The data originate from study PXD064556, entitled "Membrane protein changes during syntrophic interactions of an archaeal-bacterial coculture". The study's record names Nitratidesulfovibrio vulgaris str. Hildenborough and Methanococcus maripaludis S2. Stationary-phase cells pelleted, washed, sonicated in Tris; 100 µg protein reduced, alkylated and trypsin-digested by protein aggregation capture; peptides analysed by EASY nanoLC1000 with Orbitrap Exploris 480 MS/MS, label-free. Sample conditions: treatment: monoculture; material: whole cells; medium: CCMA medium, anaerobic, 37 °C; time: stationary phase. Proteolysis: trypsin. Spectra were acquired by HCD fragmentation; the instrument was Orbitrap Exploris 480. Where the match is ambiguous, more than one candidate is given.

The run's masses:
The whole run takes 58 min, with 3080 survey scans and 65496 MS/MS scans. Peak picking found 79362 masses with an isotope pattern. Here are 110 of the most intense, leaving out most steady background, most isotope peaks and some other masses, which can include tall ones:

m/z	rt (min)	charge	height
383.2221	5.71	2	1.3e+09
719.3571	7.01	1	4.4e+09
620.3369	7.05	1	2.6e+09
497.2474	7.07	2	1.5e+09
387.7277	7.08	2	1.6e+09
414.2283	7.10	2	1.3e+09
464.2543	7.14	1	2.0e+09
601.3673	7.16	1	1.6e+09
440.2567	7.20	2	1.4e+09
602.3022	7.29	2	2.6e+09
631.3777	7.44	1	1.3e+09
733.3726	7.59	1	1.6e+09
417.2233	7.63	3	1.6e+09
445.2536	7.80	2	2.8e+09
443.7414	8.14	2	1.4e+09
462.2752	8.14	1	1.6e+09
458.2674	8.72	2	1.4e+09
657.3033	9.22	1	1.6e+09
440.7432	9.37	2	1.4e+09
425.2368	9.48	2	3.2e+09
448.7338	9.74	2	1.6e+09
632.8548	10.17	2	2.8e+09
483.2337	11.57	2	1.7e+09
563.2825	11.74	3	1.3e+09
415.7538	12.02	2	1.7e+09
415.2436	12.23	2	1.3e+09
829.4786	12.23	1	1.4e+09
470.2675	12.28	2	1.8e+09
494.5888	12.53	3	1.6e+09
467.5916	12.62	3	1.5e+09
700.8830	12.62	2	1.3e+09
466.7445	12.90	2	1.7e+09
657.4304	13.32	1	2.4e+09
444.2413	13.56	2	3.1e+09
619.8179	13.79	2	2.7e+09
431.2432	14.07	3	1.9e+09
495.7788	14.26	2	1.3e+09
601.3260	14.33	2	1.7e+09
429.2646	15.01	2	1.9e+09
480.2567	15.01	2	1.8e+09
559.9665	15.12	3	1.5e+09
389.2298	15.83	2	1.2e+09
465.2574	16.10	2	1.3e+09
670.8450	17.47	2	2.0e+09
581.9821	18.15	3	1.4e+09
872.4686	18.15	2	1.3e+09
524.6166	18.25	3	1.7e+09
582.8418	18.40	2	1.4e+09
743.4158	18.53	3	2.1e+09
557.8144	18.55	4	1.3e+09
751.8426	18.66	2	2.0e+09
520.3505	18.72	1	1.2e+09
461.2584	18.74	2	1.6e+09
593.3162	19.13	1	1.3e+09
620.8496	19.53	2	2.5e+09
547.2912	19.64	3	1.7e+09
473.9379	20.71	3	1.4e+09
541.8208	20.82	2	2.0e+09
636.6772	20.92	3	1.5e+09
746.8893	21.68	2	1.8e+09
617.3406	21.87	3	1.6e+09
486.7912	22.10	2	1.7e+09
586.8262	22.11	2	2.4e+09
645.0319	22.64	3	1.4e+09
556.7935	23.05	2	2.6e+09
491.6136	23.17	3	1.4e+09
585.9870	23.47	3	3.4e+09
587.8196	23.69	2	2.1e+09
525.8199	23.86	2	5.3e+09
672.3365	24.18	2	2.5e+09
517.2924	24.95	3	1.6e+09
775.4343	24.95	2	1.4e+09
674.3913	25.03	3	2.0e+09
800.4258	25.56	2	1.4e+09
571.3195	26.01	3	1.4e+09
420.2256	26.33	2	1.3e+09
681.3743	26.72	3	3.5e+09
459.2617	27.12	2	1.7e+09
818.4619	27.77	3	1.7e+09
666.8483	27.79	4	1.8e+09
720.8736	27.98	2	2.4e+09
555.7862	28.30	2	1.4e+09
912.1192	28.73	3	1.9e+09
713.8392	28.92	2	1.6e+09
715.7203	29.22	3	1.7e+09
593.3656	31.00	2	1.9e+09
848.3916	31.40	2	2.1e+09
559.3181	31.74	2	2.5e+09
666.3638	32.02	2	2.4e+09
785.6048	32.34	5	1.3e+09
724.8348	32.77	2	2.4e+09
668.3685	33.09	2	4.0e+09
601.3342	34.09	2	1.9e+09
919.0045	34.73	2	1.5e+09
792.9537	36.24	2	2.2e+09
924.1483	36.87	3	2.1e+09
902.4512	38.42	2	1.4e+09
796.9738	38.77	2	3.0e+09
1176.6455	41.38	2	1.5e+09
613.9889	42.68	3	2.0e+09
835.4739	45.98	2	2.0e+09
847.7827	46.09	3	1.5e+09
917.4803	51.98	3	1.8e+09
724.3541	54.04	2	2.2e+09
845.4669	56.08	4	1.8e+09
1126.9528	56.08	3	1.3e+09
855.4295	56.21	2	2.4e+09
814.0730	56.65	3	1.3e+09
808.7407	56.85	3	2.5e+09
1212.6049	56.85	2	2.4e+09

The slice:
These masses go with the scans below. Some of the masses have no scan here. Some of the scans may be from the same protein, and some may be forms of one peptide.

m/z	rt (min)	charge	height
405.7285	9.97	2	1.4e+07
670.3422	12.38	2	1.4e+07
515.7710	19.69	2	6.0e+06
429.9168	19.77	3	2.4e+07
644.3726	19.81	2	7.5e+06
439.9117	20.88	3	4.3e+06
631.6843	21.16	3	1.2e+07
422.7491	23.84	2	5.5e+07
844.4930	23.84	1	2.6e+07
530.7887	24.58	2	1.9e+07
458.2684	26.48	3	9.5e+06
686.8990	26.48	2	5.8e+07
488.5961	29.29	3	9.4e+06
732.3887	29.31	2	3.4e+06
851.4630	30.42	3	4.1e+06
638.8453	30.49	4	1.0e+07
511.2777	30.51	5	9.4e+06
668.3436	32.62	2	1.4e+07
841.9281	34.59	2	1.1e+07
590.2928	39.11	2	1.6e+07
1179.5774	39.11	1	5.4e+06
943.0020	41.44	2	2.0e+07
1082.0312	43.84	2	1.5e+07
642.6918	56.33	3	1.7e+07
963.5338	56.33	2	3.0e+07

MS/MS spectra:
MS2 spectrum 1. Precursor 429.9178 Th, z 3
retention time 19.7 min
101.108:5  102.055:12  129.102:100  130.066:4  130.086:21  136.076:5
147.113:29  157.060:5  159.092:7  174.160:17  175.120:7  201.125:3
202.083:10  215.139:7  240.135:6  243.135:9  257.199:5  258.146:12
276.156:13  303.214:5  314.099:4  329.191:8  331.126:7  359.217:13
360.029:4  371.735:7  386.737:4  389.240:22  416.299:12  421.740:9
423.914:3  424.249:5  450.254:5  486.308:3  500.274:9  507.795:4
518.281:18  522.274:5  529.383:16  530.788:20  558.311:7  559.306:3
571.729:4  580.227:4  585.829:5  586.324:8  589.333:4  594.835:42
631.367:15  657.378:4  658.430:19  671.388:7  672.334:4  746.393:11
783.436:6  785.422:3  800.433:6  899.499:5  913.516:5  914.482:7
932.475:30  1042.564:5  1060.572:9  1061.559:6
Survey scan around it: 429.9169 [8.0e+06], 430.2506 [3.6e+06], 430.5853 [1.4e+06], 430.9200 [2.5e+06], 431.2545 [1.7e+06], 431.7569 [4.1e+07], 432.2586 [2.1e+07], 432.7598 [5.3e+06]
Leading candidate: VKKWDLELEK (0.99)
Fragment annotation: y1-H2O (129.102), y9++ (594.835), y7 (932.475), y1 (147.113), y3 (389.240), y1-NH3 (130.086), y8++ (530.788), y4 (518.281), y5 (631.367), y2 (276.156), y2-H2O (258.146), imm. E (102.055), y6 (746.393), y4-H2O (500.274), y8 (1060.572), int LE (243.135), b5++ (329.191), y9-NH3++ (586.324), imm. W (159.092), int LE-CO (215.139), b7 (899.499), b7++ (450.254), y9-H2O++ (585.829), y8-NH3++ (522.274), int KK (257.199), precursor-H2O+++ 13C (424.249), y8-H2O (1042.564), imm. K (101.108), b5 (657.378), y2-NH3++ (130.066), precursor-H2O+++ (423.914)

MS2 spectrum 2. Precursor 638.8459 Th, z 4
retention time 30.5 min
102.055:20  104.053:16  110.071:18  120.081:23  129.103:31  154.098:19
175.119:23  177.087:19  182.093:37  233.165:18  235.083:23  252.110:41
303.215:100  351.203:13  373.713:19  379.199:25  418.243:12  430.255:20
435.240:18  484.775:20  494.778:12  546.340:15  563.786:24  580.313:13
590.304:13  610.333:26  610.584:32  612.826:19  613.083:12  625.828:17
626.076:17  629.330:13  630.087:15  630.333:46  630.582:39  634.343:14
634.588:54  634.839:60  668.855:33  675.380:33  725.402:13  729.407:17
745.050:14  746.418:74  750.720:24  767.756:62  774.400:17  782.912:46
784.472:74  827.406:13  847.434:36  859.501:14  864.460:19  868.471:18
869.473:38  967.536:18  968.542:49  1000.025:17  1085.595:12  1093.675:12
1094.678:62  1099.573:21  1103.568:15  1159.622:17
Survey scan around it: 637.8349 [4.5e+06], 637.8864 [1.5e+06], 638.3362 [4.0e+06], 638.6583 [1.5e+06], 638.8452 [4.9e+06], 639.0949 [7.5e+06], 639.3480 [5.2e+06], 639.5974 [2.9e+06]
Leading candidate: NHDIIRFETPILDEIAEKDKR (0.99)
Fragment annotation: y2 (303.215), y6 (746.418), y19+++ (767.756), precursor-NH3++++ 13C (634.839), precursor-NH3++++ (634.588), b13++ (782.912), b2 (252.110), b14++ (847.434), y5 (675.380), b11++ (668.855), y20++++ 13C (610.584), y20++++ (610.333), b19+++ (750.720), b9++ (563.786), b2-NH3 (235.083), y1 (175.119), imm. F (120.081), imm. E (102.055), y7++ (430.255), y6++ (373.713), imm. H (110.071), b13-NH3++ (774.400), y18+++ (729.407), y4 (546.340), y9 (1103.568), y7 (859.501), precursor-H2O++++ (634.343), b12++ (725.402), y8++ (494.778), y3 (418.243)

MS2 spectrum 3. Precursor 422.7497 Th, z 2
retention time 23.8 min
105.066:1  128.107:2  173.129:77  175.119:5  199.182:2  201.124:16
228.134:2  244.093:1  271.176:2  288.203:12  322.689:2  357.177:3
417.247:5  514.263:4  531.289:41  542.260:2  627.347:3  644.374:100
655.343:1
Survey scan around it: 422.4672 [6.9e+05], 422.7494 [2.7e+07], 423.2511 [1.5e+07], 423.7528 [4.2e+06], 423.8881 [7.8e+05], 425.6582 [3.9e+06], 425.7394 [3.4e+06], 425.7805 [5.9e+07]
Leading candidate: SIINELR (0.99)
Fragment annotation: y5 (644.374), a2 (173.129), y4 (531.289), b2 (201.124), y2 (288.203), y3 (417.247), y1 (175.119), y4-NH3 (514.263), y5-NH3 (627.347), int INE (357.177), y2-NH3 (271.176), y5++ (322.689), int IN (228.134), int NE (244.093)

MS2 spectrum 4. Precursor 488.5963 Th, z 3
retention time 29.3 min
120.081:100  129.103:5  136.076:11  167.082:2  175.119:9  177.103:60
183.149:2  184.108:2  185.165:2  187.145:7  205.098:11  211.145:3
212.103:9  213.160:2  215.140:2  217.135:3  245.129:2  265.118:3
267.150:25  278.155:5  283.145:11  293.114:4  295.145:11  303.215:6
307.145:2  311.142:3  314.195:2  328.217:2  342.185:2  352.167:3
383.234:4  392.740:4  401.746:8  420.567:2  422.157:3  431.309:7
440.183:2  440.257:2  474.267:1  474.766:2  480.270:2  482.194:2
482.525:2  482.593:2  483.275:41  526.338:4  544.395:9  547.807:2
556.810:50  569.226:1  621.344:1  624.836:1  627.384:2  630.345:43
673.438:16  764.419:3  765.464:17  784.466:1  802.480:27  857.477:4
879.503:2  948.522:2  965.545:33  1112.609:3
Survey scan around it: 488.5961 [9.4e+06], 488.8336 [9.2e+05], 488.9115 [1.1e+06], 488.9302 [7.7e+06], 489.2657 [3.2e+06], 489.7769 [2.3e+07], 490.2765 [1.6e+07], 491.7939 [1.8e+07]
Leading candidate: GFFFYEELKKR (0.99)
Fragment annotation: imm. F (120.081), a2 (177.103), y8++ (556.810), y9++ (630.345), y7++ (483.275), y7 (965.545), y6 (802.480), int FF-CO (267.150), y5 (673.438), b2 (205.098), imm. Y (136.076), int FF (295.145), int FY-CO (283.145), y1 (175.119), y4 (544.395), y6++ (401.746), y3 (431.309), y2 (303.215), y6-H2O++ (392.740), int YE (293.114), int YE-CO (265.118), y8 (1112.609), int FY (311.142), b3 (352.167), int YEE (422.157), precursor-H2O+++ (482.593), y7-NH3++ (474.766), y8-H2O++ (547.807), y7-NH3 (948.522), y5-H2O++ (328.217), y9+++ (420.567), int FYE (440.183), y9-H2O++ (621.344), int FYEE (569.226), y7-H2O++ (474.267), y6-H2O (784.466)

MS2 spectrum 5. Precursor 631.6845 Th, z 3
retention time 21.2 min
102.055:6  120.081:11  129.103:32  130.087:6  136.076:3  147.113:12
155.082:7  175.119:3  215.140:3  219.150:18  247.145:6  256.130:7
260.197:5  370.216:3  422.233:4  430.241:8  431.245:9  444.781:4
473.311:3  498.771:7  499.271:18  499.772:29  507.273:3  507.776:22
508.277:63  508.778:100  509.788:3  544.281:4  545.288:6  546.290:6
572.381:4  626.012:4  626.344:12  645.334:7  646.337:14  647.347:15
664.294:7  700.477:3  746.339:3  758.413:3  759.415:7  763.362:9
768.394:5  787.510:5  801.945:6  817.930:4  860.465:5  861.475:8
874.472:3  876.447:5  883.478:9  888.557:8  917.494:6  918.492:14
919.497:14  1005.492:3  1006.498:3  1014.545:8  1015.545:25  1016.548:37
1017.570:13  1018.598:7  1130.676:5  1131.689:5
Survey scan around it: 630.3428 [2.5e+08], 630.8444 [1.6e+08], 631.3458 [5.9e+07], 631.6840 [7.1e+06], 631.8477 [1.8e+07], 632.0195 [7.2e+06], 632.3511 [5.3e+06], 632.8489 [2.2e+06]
Leading candidate: KYENEVLETSKVNVLK (0.90)
Fragment annotation: y1-H2O (129.103), y1 (147.113), b6 (763.362), y8 (888.557), b5 (664.294), y1-NH3 (130.087), imm. E (102.055), y7 (787.510), b7 (876.447), y10 (1130.676), y2 (260.197), y5 (572.381), precursor-NH3+++ (626.012), y8++ (444.781), b8 13C (1006.498), b6-NH3 (746.339), b8 (1005.492), imm. Y (136.076), y15-NH3++ (874.472), y4 (473.311), y6 (700.477)
Looks chimeric with: FVPGTLTNPSAR, 2+, precursor 630.34. Ions: y1 (175.119), b2 (247.145), y4 (430.241), y5 (544.281), y6 (645.334), y7 (758.413)

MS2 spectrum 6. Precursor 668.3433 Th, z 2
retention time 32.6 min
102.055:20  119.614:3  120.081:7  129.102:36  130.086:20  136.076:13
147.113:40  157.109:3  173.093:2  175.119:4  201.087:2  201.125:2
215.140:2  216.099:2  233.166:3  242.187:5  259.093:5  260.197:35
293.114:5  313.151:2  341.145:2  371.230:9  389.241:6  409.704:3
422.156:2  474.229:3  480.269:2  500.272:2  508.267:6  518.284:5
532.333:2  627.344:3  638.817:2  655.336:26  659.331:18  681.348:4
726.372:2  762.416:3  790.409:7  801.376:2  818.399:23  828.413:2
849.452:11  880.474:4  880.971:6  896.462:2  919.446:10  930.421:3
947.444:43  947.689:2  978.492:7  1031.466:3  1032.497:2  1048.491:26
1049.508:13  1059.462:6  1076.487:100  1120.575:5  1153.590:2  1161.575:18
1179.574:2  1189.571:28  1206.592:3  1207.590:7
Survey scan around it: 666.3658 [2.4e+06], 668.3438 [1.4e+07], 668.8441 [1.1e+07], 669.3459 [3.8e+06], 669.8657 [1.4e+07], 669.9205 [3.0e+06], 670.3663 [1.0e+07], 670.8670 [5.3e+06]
Leading candidate: RGFFFYEELK (0.99)
Fragment annotation: b8 (1076.487), b7 (947.444), y1 (147.113), y1-H2O (129.102), y2 (260.197), b9 (1189.571), a8 (1048.491), b5 (655.336), b6 (818.399), imm. E (102.055), y1-NH3 (130.086), precursor-H2O++ (659.331), y9-H2O (1161.575), imm. Y (136.076), a7 (919.446), y3-H2O (371.230), a6 (790.409), imm. F (120.081), b4 (508.267), b8-NH3 (1059.462), y3 (389.241), y2-H2O (242.187), int EE (259.093), y4 (518.284), int YE (293.114), y5 (681.348), a5 (627.344), b7++ (474.229), b7-NH3 (930.421), b6++ (409.704), int YEE (422.156), y9 (1179.574), y6 (828.413), y4-H2O (500.272), b6-NH3 (801.376)

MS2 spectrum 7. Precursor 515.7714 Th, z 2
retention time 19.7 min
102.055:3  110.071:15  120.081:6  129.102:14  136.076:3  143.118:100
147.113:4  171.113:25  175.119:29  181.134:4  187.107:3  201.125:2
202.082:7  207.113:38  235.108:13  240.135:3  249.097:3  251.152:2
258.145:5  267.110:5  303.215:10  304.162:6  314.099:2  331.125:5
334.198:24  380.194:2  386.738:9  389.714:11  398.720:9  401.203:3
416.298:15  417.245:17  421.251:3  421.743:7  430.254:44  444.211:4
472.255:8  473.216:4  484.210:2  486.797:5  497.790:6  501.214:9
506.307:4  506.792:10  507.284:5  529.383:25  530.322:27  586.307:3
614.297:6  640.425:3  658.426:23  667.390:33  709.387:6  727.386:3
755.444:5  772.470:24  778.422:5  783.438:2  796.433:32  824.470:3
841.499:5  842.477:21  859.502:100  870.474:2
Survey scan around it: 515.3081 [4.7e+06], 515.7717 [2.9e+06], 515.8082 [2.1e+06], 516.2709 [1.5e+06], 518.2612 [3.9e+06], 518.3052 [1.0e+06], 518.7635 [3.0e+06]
Leading candidate: SFEHLIER (0.99)
Fragment annotation: a2 (207.113), y5 (667.390), y6 (796.433), y1 (175.119), y5++ (334.198), y3 (417.245), imm. H (110.071), b2 (235.108), y6-H2O++ (389.714), b4 (501.214), y6++ (398.720), y7++ (472.255), b5 (614.297), y2 (304.162), imm. F (120.081), y6-H2O (778.422), a4 (473.216), imm. E (102.055), b6 (727.386), int EHL (380.194)

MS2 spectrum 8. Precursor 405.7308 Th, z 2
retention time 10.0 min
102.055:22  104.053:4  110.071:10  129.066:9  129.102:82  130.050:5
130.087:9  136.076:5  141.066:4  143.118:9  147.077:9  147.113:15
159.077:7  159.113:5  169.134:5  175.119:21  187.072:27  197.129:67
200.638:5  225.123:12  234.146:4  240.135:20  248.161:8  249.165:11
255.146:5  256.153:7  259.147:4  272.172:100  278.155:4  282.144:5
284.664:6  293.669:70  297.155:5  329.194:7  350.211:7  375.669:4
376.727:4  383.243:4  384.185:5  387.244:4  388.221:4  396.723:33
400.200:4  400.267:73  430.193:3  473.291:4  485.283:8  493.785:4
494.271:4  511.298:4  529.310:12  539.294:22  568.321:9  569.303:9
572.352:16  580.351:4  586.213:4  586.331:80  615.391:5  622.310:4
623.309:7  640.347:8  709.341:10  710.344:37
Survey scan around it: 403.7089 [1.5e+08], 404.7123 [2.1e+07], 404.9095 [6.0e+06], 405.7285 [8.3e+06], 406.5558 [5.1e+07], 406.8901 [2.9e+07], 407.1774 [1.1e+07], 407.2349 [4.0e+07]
Leading candidate: [-17.0265]-QIGEKPR (0.99)
Fragment annotation: y2 (272.172), y5 (586.331), y3 (400.267), y5++ (293.669), a2 (197.129), precursor-H2O++ (396.723), int GE (187.072), imm. E (102.055), y1 (175.119), b2 (225.123), y4 (529.310), y5-H2O (568.321), y5-NH3 (569.303), y6++ (350.211), int GE-CO (159.077), y4-H2O++ (256.153), y5-H2O++ (284.664), y2-NH3 (255.146), b3 (282.144), y3-NH3 (383.243), y4-H2O (511.298)

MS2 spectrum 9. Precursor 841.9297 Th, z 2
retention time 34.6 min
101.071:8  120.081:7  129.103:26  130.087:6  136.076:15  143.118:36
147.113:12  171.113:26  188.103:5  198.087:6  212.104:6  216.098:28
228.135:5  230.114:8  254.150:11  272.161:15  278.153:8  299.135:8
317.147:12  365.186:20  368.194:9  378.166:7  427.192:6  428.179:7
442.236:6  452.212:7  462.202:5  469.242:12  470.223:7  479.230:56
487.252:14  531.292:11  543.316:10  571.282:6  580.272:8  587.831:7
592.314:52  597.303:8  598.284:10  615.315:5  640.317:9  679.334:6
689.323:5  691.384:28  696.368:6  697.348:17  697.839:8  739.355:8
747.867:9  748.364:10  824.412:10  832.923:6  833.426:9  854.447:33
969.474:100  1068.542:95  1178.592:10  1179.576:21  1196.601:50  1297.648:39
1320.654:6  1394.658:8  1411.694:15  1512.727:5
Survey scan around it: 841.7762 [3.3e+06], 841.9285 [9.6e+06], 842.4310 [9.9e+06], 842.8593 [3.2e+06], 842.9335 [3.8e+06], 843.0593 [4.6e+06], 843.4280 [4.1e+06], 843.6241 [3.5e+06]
Leading candidate: GLTNTQVDYVINSMK (0.99)
Fragment annotation: y8 (969.474), y9 (1068.542), y4 (479.230), y5 (592.314), y10 (1196.601), y11 (1297.648), a2 (143.118), y7 (854.447), int TN (216.098), y6 (691.384), y1-H2O (129.103), b2 (171.113), y10-NH3 (1179.576), y3 (365.186), b7-NH3 (697.348), y12 (1411.694), imm. Y (136.076), b3 (272.161), b5 (487.252), b5-H2O (469.242), y1 (147.113), int TNT (317.147), b3-H2O (254.150), y13-NH3++ (748.364), y10-H2O (1178.592), b6-NH3 (598.284), b4-H2O (368.194), y13-H2O++ (747.867), precursor-H2O++ 13C (833.426), y11-H2O++ (640.317), b6-H2O (597.303), y12-NH3++ (697.839), int TNT-H2O (299.135), y2 (278.153), y12-NH3 (1394.658), imm. Q (101.071), int TQ (230.114), int VDY (378.166), b5-NH3 (470.223), b7-H2O (696.368), int TN-H2O (198.087), y1-NH3 (130.087), precursor-H2O++ (832.923), int TQ-H2O (212.104), y13 (1512.727), b6 (615.315), int TN-CO (188.103), y4-NH3 (462.202), int QV (228.135)

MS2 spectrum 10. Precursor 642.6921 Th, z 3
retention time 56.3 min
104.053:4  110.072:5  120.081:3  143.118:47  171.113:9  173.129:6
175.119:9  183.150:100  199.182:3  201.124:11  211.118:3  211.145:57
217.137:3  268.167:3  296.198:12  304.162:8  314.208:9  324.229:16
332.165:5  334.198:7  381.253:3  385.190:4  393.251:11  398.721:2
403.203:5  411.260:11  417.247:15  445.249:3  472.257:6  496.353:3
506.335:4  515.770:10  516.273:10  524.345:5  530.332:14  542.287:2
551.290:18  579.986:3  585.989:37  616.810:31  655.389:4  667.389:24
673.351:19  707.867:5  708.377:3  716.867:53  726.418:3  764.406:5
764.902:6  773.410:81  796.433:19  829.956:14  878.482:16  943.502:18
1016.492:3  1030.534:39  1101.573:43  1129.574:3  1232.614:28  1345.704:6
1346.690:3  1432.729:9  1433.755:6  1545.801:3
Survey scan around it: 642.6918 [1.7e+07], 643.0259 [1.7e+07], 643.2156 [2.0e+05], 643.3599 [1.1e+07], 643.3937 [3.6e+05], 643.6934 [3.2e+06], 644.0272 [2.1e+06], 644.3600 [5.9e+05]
Compared with scan 7, this peptide measures about 895.53 Da heavier. Shared peaks include scan 7's y1, y2, y3, y5, y5++, y6, y6++ and y7++.
Leading candidate: GIPILSLMASFEHLIER (0.99)
Fragment annotation: int IP-CO (183.150), y13++ (773.410), int IP (211.145), y12++ (716.867), a2 (143.118), y9 (1101.573), y8 (1030.534), y15+++ (585.989), y10++ (616.810), y10 (1232.614), y5 (667.389), y11++ (673.351), y6 (796.433), y7 (943.502), y9++ (551.290), int IPI (324.229), y15++ (878.482), y3 (417.247), y4 (530.332), y14++ (829.956), int ILS-H2O (296.198), int LS (201.124), int PILS (411.260), y8++ 13C (516.273), y8++ (515.770), int ILS (314.208), y1 (175.119), y12 (1432.729), b2 (171.113), y2 (304.162), y5++ (334.198), int LS-CO (173.129), y13-NH3++ (764.902), y11 (1345.704), y7++ (472.257), imm. H (110.072), y13-H2O++ (764.406), int SLM (332.165), y12-H2O++ (707.867), int SLMA (403.203), int PILSL (524.345), imm. M (104.053), int PILSLM (655.389), b4 (381.253), b3 (268.167), imm. F (120.081), int LSLM (445.249), y13 (1545.801), y6++ (398.721), y9-H2O++ (542.287)

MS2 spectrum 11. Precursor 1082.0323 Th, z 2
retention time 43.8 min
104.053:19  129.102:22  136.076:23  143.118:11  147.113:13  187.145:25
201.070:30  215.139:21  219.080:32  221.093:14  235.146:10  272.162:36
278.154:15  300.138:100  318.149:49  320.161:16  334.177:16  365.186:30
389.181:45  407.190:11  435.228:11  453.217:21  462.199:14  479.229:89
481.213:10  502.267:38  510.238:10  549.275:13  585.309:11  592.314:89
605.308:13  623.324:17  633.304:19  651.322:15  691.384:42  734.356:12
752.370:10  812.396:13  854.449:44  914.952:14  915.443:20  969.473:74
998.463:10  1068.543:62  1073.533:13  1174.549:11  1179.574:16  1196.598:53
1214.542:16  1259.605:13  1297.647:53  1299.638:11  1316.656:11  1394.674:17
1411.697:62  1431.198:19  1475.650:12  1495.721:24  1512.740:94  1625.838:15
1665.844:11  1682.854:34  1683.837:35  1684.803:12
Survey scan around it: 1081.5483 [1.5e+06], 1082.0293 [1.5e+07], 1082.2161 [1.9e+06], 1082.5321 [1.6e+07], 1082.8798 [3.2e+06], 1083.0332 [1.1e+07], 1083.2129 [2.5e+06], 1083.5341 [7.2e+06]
Compared with scan 9, the neutral mass is about 480.21 Da heavier. The peaks in common include that scan's y6, y7, y8, y9, y10, y11, y12 and y13. Shifted by that mass: scan 9's b2 to 651.322 (b6 here), b3 to 752.370 (b7 here).
Leading candidate: MSVYGLTNTQVDYVINSMK (0.99)
Fragment annotation: b3-H2O (300.138), y13 (1512.740), y5 (592.314), y4 (479.229), y8 (969.473), y9 (1068.543), y12 (1411.697), y11 (1297.647), y10 (1196.598), b3 (318.149), y7 (854.449), y6 (691.384), y15 (1682.854), b2 (219.080), y3 (365.186), b2-H2O (201.070), y13-NH3 (1495.721), imm. Y (136.076), y1-H2O (129.102), a4 (453.217), b6-H2O (633.304), imm. M (104.053), y12-NH3 (1394.674), a6 (623.324), y10-NH3 (1179.574), int VYG (320.161), int YGL (334.177), y2 (278.154), y14 (1625.838), b6 (651.322), y16-NH3++ (914.952), int YG (221.093), y4-NH3 (462.199), y1 (147.113), b7-H2O (734.356), b4 (481.213), b7 (752.370)
Looks chimeric with: TLGITQLAVAINKMDTVNFSEADYNEMKK, 3+, precursor 1082.21. Ions: b2 (215.139), b3 (272.162), y6 (812.396), y8 (998.463), y10 (1214.542), y12 (1475.650)

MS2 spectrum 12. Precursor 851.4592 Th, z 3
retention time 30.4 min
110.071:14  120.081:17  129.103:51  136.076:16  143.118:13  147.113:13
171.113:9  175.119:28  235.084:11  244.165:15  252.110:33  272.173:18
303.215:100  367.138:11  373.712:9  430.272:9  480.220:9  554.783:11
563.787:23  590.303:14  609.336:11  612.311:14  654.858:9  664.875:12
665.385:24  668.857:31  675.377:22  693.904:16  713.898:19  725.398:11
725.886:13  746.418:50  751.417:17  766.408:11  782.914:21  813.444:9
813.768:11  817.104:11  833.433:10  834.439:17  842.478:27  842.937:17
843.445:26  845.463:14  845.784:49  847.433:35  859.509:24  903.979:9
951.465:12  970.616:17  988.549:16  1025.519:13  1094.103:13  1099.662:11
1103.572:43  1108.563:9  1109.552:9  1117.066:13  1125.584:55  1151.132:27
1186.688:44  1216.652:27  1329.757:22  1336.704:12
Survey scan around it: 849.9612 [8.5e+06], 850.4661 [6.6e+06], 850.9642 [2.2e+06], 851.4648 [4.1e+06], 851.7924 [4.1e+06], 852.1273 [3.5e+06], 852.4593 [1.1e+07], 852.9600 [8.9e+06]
Same neutral mass as scan 2, in a different charge state and at about the same time. Shared peaks include that scan's b14++, y1, y2, y5, y6, y6++, y7 and y9.
Leading candidate: NHDIIRFETPILDEIAEKDKR (0.99)
Fragment annotation: y2 (303.215), b19++ (1125.584), y6 (746.418), precursor-NH3+++ (845.784), y9 (1103.572), b14++ (847.433), b2 (252.110), b11++ (668.857), y1 (175.119), y7-NH3 (842.478), y19++ (1151.132), y10 (1216.652), y7 (859.509), b9++ (563.787), y11 (1329.757), y5 (675.377), b13++ (782.914), y12++ (713.898), imm. F (120.081), y8 (988.549), b10++ (612.311), imm. H (110.071), precursor-H2O+++ (845.463), b8 (1025.519), b19-NH3++ (1117.066), b11 (1336.704), b3 (367.138), b2-NH3 (235.084), b12++ (725.398), b9-H2O++ (554.783), b15++ (903.979), y6++ (373.712), y20+++ (813.444), b4 (480.220), b9-H2O (1108.563), b9-NH3 (1109.552)

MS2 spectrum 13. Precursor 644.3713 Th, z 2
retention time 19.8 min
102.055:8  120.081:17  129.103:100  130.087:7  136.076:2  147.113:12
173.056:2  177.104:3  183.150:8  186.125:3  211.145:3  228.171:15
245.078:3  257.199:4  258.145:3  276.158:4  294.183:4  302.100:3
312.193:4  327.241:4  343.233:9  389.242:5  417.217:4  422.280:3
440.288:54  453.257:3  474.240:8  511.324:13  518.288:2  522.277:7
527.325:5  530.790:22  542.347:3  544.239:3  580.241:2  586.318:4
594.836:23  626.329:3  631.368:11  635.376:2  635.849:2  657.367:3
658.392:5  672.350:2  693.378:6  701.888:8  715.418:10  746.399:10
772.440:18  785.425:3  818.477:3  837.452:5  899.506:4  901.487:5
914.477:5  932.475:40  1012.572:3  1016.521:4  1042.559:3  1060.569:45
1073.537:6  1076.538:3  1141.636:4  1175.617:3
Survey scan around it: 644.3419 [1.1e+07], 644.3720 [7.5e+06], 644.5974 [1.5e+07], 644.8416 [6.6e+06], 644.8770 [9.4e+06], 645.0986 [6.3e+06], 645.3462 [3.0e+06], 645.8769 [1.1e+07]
The same neutral mass as scan 1, at another charge and at about the same time. Shared peaks include that scan's y3, y4, y5, y6, y7, y8, y8++ and y9++.
Leading candidate: VKKWDLELEK (0.99)
Fragment annotation: y1-H2O (129.103), y8 (1060.569), y7 (932.475), y9++ (594.836), y8++ (530.790), b2 (228.171), y1 (147.113), y5 (631.368), y6 (746.399), imm. E (102.055), y1-NH3 (130.087), y8-NH3++ (522.277), y3 (389.242), y7-H2O (914.477), y2 (276.158), int KK (257.199), b9 (1141.636), y9-NH3++ (586.318), b7 (899.506), y8-H2O (1042.559), y2-H2O (258.145), int WDLE (544.239), b2-NH3 (211.145), b4 (542.347), b5 (657.367), b8 (1012.572), y4 (518.288), precursor-H2O++ (635.376), precursor-NH3++ (635.849)
Looks chimeric with: KVVAEKYGKDAVNVGDEGGFAPPVK, 4+, precursor 644.35. Ions: b3 (327.241), y3 (343.233), y4 (440.288), y5 (511.324), y6 (658.392), y7 (715.418), y8 (772.440), b7 (818.477), y9 (901.487), y11 (1073.537)

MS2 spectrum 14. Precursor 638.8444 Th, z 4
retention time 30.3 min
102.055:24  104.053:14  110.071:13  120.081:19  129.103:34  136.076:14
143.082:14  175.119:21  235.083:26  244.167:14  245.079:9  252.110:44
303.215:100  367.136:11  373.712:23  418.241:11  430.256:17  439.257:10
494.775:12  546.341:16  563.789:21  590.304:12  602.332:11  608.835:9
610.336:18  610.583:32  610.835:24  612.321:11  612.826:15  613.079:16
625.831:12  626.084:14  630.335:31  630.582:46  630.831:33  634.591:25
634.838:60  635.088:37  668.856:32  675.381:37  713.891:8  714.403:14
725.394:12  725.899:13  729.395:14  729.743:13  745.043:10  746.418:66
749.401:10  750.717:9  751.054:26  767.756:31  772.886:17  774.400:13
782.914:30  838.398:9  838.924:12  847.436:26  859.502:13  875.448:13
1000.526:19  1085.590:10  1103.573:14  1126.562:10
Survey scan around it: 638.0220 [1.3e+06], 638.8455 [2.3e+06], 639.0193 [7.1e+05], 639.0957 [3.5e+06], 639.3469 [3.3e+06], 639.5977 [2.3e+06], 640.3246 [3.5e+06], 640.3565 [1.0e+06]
The same precursor as scan 2 and at about the same time. Shared peaks include that scan's y6, y6++, y7, y7++, y8++, y9, y19+++ and y20++++.
Leading candidate: NHDIIRFETPILDEIAEKDKR (0.99)
Fragment annotation: y2 (303.215), y6 (746.418), precursor-NH3++++ 13C (634.838), b2 (252.110), y5 (675.381), precursor-NH3++++ 13C2 (635.088), y20++++ 13C (610.583), b11++ (668.856), y19+++ (767.756), b13++ (782.914), b14++ (847.436), b2-NH3 (235.083), precursor-NH3++++ (634.591), imm. E (102.055), y20++++ 13C2 (610.835), y6++ (373.712), b9++ (563.789), y1 (175.119), imm. F (120.081), y20++++ (610.336), y7++ (430.256), y4 (546.341), b10++ 13C (612.826), y6-NH3 (729.395), y9 (1103.573), b13-NH3++ (774.400), imm. H (110.071), y7 (859.502), b12++ 13C (725.899), y8++ (494.775), b14-NH3++ (838.924), b12++ (725.394), y3 (418.241), b10++ (612.321), b3 (367.136), int PILD (439.257), b6 (749.401), b9 (1126.562), int DE (245.079), b19+++ (750.717), y10++ (608.835), y12++ (713.891)

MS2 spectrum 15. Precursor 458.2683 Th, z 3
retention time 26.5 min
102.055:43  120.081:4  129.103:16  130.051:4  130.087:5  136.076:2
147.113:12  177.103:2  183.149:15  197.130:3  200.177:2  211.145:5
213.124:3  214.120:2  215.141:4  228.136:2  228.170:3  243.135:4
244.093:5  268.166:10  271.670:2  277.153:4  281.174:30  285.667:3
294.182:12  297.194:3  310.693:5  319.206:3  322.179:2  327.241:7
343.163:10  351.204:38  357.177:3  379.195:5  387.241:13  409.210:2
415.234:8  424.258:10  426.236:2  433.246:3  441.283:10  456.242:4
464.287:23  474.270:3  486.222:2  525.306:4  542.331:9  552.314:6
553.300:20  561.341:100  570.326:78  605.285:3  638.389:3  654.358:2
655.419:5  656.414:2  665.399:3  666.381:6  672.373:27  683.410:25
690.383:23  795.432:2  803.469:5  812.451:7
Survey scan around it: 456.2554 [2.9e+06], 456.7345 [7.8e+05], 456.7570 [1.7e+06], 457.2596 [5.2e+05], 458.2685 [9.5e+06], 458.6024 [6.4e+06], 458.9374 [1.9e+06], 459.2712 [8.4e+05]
Leading candidate: KVVNELEPLGFK (0.99)
Fragment annotation: y5 (561.341), b5 (570.326), imm. E (102.055), y3 (351.204), y5++ (281.174), y6-H2O (672.373), b6 (683.410), y6 (690.383), y4 (464.287), b5-NH3 (553.300), y1-H2O (129.103), y2 (294.182), y1 (147.113), int VNE (343.163), int PLG (268.166), b4 (441.283), b4-NH3 (424.258), a5 (542.331), int PLGF (415.234), b7 (812.451), b3 (327.241), b6-NH3 (666.381), b5-H2O (552.314), b2-NH3 (211.145), a6 (655.419), y1-NH3 (130.087), y7 (803.469), int NE (244.093), imm. F (120.081), int EL (243.135), int EL-CO (215.141), y2-NH3 (277.153), int NEL (357.177), b2 (228.170), b5++ (285.667), b6-H2O (665.399), a2 (200.177), int VN (214.120), int NELE (486.222), b7-NH3 (795.432)

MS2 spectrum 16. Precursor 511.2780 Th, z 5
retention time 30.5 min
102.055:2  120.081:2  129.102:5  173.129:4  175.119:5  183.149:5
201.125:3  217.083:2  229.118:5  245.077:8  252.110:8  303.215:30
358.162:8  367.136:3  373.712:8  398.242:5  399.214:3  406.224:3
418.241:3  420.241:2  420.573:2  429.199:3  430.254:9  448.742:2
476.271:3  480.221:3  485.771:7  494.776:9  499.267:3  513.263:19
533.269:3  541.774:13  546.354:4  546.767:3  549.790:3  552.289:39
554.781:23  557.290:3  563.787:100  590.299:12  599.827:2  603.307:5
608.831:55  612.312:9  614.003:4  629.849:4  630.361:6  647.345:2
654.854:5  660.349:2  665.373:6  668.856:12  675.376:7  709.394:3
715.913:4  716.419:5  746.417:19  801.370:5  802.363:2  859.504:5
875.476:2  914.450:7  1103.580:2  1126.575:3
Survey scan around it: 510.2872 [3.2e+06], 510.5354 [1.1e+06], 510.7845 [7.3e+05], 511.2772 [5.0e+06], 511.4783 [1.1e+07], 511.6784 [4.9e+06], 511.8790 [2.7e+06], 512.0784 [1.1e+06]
The same neutral mass as scan 2, at another charge and at about the same time. Recurring here: scan 2's y3, y5, y6, y6++, y7, y7++, y8++ and y9.
Leading candidate: NHDIIRFETPILDEIAEKDKR (0.99)
Fragment annotation: b9++ (563.787), y10++ (608.831), y9++ (552.289), y2 (303.215), b9-H2O++ (554.781), y6 (746.417), b8++ (513.263), b11++ (668.856), b10++ (612.312), y8++ (494.776), y7++ (430.254), b2 (252.110), int LDE (358.162), int DE (245.077), y6++ (373.712), y5 (675.376), y8-H2O++ (485.771), y11++ (665.373), b10-H2O++ (603.307), y7 (859.504), y1 (175.119), int DI (229.118), y10+++ (406.224), y3 (418.241), b4 (480.221), int DI-CO (201.125), y12+++ (476.271), b9 (1126.575), b3 (367.136), int DEIA (429.199), b7++ (448.742), y9 (1103.580), y10-H2O++ (599.827), int DE-CO (217.083), imm. F (120.081), b11-NH3++ (660.349), imm. E (102.055)

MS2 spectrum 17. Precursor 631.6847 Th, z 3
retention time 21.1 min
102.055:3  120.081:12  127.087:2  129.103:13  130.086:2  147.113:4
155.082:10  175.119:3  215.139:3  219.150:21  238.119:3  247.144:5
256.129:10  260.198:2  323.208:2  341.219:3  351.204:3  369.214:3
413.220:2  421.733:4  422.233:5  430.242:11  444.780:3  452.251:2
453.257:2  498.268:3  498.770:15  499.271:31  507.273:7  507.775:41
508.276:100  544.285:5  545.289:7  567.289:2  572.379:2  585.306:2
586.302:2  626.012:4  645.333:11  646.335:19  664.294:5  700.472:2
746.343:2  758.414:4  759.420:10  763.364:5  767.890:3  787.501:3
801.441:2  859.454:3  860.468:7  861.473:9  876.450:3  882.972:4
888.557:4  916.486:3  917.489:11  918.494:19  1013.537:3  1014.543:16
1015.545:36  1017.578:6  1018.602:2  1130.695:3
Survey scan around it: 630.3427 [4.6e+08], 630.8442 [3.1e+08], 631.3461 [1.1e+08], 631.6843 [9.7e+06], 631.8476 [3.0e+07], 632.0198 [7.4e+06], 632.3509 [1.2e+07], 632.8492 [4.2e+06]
The same precursor as scan 5 and at about the same time. The peaks in common include scan 5's b7, y1, y2, y5, y6, y7, y8 and y8++.
Leading candidate: KYENEVLETSKVNVLK (0.90)
Fragment annotation: y1-H2O (129.103), b6 (763.364), b5 (664.294), y1 (147.113), precursor-NH3+++ (626.012), y8 (888.557), y15++ (882.972), b7 (876.450), y7 (787.501), y8++ (444.780), b13++ (767.890), imm. E (102.055), y14++ (801.441), y1-NH3 (130.086), y5 (572.379), y6 (700.472), b6-NH3 (746.343), y2 (260.198)
Looks chimeric with: FVPGTLTNPSAR, 2+, precursor 630.34. Ions: y1 (175.119), b2 (247.144), y4 (430.242), y5 (544.285), y6 (645.333), y7 (758.414), y9 (916.486), y10 (1013.537)

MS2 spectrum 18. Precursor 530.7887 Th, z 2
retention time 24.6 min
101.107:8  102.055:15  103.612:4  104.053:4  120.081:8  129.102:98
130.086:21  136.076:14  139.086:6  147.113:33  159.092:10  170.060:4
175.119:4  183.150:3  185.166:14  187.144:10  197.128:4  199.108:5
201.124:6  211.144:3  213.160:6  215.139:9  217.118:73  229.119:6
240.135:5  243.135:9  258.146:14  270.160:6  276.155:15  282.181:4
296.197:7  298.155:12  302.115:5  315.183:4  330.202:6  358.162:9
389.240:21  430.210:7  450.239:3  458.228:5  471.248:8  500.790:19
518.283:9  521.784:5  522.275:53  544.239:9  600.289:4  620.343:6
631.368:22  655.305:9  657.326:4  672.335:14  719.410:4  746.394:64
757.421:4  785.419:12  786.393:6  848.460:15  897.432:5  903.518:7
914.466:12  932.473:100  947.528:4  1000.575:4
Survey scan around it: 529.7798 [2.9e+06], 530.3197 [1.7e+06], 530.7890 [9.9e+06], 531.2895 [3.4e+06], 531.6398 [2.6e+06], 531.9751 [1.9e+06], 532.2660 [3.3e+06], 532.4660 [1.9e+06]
Compared with scan 13, the neutral mass is about 227.17 Da lighter. Shared peaks include scan 13's y1, y2, y3, y4, y5, y6 and y7. Moved by the same mass: that scan's b4 to 315.183 (b2 here), b5 to 430.210 (b3 here), b7 to 672.335 (b5 here), b8 to 785.419 (b6 here), b9 to 914.466 (b7 here).
Leading candidate: KWDLELEK (0.99)
Fragment annotation: y7 (932.473), y1-H2O (129.102), y6 (746.394), precursor-NH3++ (522.275), y1 (147.113), y5 (631.368), y3 (389.240), y1-NH3 (130.086), imm. E (102.055), y2 (276.155), y2-H2O (258.146), b5 (672.335), b2-NH3 (298.155), b7 (914.466), b6 (785.419), imm. W (159.092), int WDLE (544.239), int LE-CO (215.139), int DLE (358.162), int LE (243.135), y4 (518.283), b5-NH3 (655.305), a1 (101.107), int DLEL (471.248), b3 (430.210), int DL (229.119), int DL-CO (201.124), int WD (302.115), precursor-H2O++ (521.784), b7-NH3 (897.432), y7-NH3++ (458.228), a6 (757.421), b2 (315.183)
Looks chimeric with: IVEVGIMATK, 2+, precursor 530.81. Ions: b2 (213.160), y4 (450.239), y6 (620.343), y7 (719.410), y8 (848.460), y9 (947.528)

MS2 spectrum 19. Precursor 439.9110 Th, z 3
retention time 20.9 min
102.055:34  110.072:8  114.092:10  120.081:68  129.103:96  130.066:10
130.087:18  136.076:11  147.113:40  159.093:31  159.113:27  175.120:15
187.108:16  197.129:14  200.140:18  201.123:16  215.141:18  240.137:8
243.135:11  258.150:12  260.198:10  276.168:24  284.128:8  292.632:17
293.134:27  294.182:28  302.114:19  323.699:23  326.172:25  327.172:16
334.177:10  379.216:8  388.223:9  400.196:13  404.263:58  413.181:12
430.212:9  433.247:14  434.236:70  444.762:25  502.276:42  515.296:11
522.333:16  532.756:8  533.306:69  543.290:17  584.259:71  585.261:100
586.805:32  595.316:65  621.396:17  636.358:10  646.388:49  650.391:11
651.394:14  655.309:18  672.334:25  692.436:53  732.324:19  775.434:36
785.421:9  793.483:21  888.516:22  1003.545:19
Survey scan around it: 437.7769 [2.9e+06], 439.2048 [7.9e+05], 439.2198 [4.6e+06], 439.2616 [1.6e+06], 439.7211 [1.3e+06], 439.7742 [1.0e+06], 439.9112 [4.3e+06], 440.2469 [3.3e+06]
Relative to scan 18, this peptide measures about 257.15 Da heavier. The peaks in common include that scan's b3, b5 and b6. Shifted by that mass: scan 18's y1 to 404.263 (y3 here), y2 to 533.306 (y4 here), y3 to 646.388 (y5 here), y4 to 775.434 (y6 here), y5 to 888.516 (y7 here).
Leading candidate: KWDLELEKTR (0.99)
Fragment annotation: precursor-NH3+++ (434.236), y4 (533.306), y9++ (595.316), y3 (404.263), y5 (646.388), y8++ (502.276), y6 (775.434), imm. E (102.055), y9-NH3++ (586.805), imm. W (159.093), y7++ (444.762), b5 (672.334), y2 (276.168), y5++ (323.699), y7 (888.516), y8 (1003.545), int WD (302.114), b5-NH3 (655.309), int LE-CO (215.141), b4 (543.290), y1 (175.120), y4-H2O++ (258.150), b3-NH3 (413.181), y4-H2O (515.296), int LE (243.135), b3 (430.212), b6 (785.421), y6++ (388.223), y6-H2O++ (379.216)

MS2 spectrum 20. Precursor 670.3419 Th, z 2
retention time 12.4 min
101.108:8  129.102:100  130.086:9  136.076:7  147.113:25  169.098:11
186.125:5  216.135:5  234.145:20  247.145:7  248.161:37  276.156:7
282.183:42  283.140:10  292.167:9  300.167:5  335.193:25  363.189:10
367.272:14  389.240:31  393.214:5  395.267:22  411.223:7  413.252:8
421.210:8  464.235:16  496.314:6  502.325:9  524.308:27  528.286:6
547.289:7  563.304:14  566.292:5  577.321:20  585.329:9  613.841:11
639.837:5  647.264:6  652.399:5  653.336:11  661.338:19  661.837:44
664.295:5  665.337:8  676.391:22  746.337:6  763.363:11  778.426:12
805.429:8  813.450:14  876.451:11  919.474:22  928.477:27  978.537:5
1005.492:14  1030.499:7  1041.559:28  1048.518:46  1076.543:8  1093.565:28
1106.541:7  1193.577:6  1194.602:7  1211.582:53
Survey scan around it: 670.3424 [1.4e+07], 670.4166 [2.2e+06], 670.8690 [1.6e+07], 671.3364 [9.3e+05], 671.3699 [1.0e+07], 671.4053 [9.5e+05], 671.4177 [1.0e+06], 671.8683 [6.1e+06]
Against scan 5, this peptide measures about 553.36 Da lighter. The peaks in common include scan 5's b5, b6, b7, b8 and y1. Moved by the same mass: that scan's y7 to 234.145 (y2 here), y8 to 335.193 (y3 here), y10 to 577.321 (y5 here).
Leading candidate: KYENEVLETSK (0.99)
Fragment annotation: y1-H2O (129.102), y10 (1211.582), y9 (1048.518), y3 (335.193), y1 (147.113), y6 (676.391), y8 (919.474), y5 (577.321), y2 (234.145), precursor-H2O++ (661.338), y4 (464.235), b8 (1005.492), b7 (876.451), b6 (763.363), b2 (292.167), y1-NH3 (130.086), a1 (101.108), y7 (805.429), b3 (421.210), y9-H2O (1030.499), imm. Y (136.076), b9 (1106.541), b10 (1193.577), b5-NH3 (647.264), b6-NH3 (746.337), y2-H2O (216.135), a3 (393.214), b5 (664.295)
Looks chimeric with: NGKIDHISIDTK, 2+, precursor 670.87. Ions: y2 (248.161), b3 (300.167), y3 (363.189), b4 (413.252), y5 (563.304), b6 (665.337), b7 (778.426), y7 (813.450), y8 (928.477), b9 (978.537), y9 (1041.559), b10 (1093.565)

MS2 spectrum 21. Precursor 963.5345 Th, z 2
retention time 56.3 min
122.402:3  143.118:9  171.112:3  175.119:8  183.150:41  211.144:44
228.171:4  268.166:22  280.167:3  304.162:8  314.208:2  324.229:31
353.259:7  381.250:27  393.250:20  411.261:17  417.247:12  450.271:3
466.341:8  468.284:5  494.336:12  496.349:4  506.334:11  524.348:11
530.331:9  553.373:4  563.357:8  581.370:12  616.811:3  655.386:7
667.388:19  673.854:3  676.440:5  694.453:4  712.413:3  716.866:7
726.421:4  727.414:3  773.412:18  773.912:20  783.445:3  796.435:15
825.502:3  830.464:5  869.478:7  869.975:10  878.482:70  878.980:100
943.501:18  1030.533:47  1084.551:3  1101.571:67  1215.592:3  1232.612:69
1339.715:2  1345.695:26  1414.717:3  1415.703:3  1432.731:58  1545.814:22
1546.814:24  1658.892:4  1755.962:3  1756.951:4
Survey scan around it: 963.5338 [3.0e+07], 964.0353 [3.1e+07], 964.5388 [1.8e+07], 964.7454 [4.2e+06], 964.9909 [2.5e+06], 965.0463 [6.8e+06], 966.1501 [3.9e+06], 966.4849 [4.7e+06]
Same neutral mass as scan 10, in a different charge state and at about the same time. Shared peaks include that scan's y10, y10++, y11, y12, y12++, y13, y13++ and y15++.
Leading candidate: GIPILSLMASFEHLIER (0.99)
Fragment annotation: y15++ 13C (878.980), y15++ (878.482), y10 (1232.612), y9 (1101.571), y12 (1432.731), y8 (1030.533), int IP (211.144), int IP-CO (183.150), int IPI (324.229), b4 (381.250), y11 (1345.695), y13 13C (1546.814), y13 (1545.814), b3 (268.166), y13++ 13C (773.912), y5 (667.388), y7 (943.501), y13++ (773.412), int PILS (411.261), y6 (796.435), b6 (581.370), y3 (417.247), b5 (494.336), int PILSL (524.348), y15-NH3++ (869.975), a2 (143.118), y4 (530.331), y2 (304.162), b6-H2O (563.357), y1 (175.119), a5 (466.341), int PILSLM (655.386), y12++ (716.866), y15-H2O++ (869.478), b7-H2O (676.440), b7 (694.453), y15 13C (1756.951), a6 (553.373), y14 (1658.892), b2 (171.112), y15 (1755.962), y10-NH3 (1215.592), y12-NH3 (1415.703), y9-NH3 (1084.551), y10++ (616.811), y12-H2O (1414.717), int ILS (314.208)

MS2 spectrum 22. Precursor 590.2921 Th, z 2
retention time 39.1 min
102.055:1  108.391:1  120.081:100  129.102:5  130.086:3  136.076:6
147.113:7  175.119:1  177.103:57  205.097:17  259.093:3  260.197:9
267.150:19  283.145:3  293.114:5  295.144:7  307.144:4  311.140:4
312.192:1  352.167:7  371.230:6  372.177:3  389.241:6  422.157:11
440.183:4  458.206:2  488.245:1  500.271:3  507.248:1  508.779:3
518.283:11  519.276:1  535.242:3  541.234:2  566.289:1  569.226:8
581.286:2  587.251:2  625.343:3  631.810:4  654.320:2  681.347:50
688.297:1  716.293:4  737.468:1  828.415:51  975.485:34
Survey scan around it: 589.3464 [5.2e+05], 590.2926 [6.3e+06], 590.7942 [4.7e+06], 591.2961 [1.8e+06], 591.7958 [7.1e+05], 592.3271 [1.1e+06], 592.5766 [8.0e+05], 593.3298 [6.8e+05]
Relative to scan 6, the neutral mass is about 156.10 Da lighter. Recurring here: that scan's y1, y2, y3, y4, y5 and y6. Shifted by that mass: that scan's b4 to 352.167 (b3 here).
Leading candidate: GFFFYEELK (0.99)
Fragment annotation: imm. F (120.081), a2 (177.103), y6 (828.415), y5 (681.347), y7 (975.485), int FF-CO (267.150), b2 (205.097), int YEE (422.157), y4 (518.283), y2 (260.197), int FYEE (569.226), b3 (352.167), int FF (295.144), y1 (147.113), y3 (389.241), imm. Y (136.076), y3-H2O (371.230), y1-H2O (129.102), int YE (293.114), int FYE (440.183), int FY (311.140), int FY-CO (283.145), int YEEL (535.242), y1-NH3 (130.086), int EE (259.093), y4-H2O (500.271), int EEL (372.177), int FFYE (587.251), precursor-H2O++ (581.286), int FFY (458.206), y7++ (488.245), imm. E (102.055)

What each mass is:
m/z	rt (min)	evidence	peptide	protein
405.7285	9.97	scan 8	[-17.0265]-QIGEKPR	MMP1240 (or a close relative)
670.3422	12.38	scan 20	KYENEVLETSK	MMP1240
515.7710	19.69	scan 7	SFEHLIER	MMP1240 (or a close relative)
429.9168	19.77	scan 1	VKKWDLELEK	MMP1240
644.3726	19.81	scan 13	VKKWDLELEK	MMP1240
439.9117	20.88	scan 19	KWDLELEKTR	MMP1240
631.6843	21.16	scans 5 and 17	KYENEVLETSKVNVLK	MMP1240
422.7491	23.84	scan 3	SIINELR	MMP1240 (or a close relative)
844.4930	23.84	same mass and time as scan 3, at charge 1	SIINELR	MMP1240 (or a close relative)
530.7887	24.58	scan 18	KWDLELEK	MMP1240
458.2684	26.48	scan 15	KVVNELEPLGFK	MMP1240
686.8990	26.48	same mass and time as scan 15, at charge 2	KVVNELEPLGFK	MMP1240
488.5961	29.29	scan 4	GFFFYEELKKR	MMP1240 (or a close relative)
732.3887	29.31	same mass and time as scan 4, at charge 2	GFFFYEELKKR	MMP1240 (or a close relative)
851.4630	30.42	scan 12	NHDIIRFETPILDEIAEKDKR	MMP1240
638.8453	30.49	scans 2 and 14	NHDIIRFETPILDEIAEKDKR	MMP1240
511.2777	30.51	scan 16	NHDIIRFETPILDEIAEKDKR	MMP1240
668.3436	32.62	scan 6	RGFFFYEELK	MMP1240 (or a close relative)
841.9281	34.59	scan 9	GLTNTQVDYVINSMK	MMP1240
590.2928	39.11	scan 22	GFFFYEELK	MMP1240 (or a close relative)
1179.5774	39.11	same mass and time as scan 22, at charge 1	GFFFYEELK	MMP1240 (or a close relative)
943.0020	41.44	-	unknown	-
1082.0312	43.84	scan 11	MSVYGLTNTQVDYVINSMK	MMP1240
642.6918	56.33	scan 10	GIPILSLMASFEHLIER	MMP1240 (or a close relative)
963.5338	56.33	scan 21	GIPILSLMASFEHLIER	MMP1240 (or a close relative)

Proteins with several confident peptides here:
- Scans 1, 2, 3, 4, 5, 6, 7, 8, 9, 10, 11, 12, 13, 14, 15, 16, 17, 18, 19, 20, 21 and 22: 16 peptides of O-phospho-L-seryl-tRNA:Cys-tRNA synthase (MMP1240, Q6LXV6). These scans cover residues 234-249, 260-340 and 355-380 of its 380 residues. 7 of the peptides could also come from a close relative.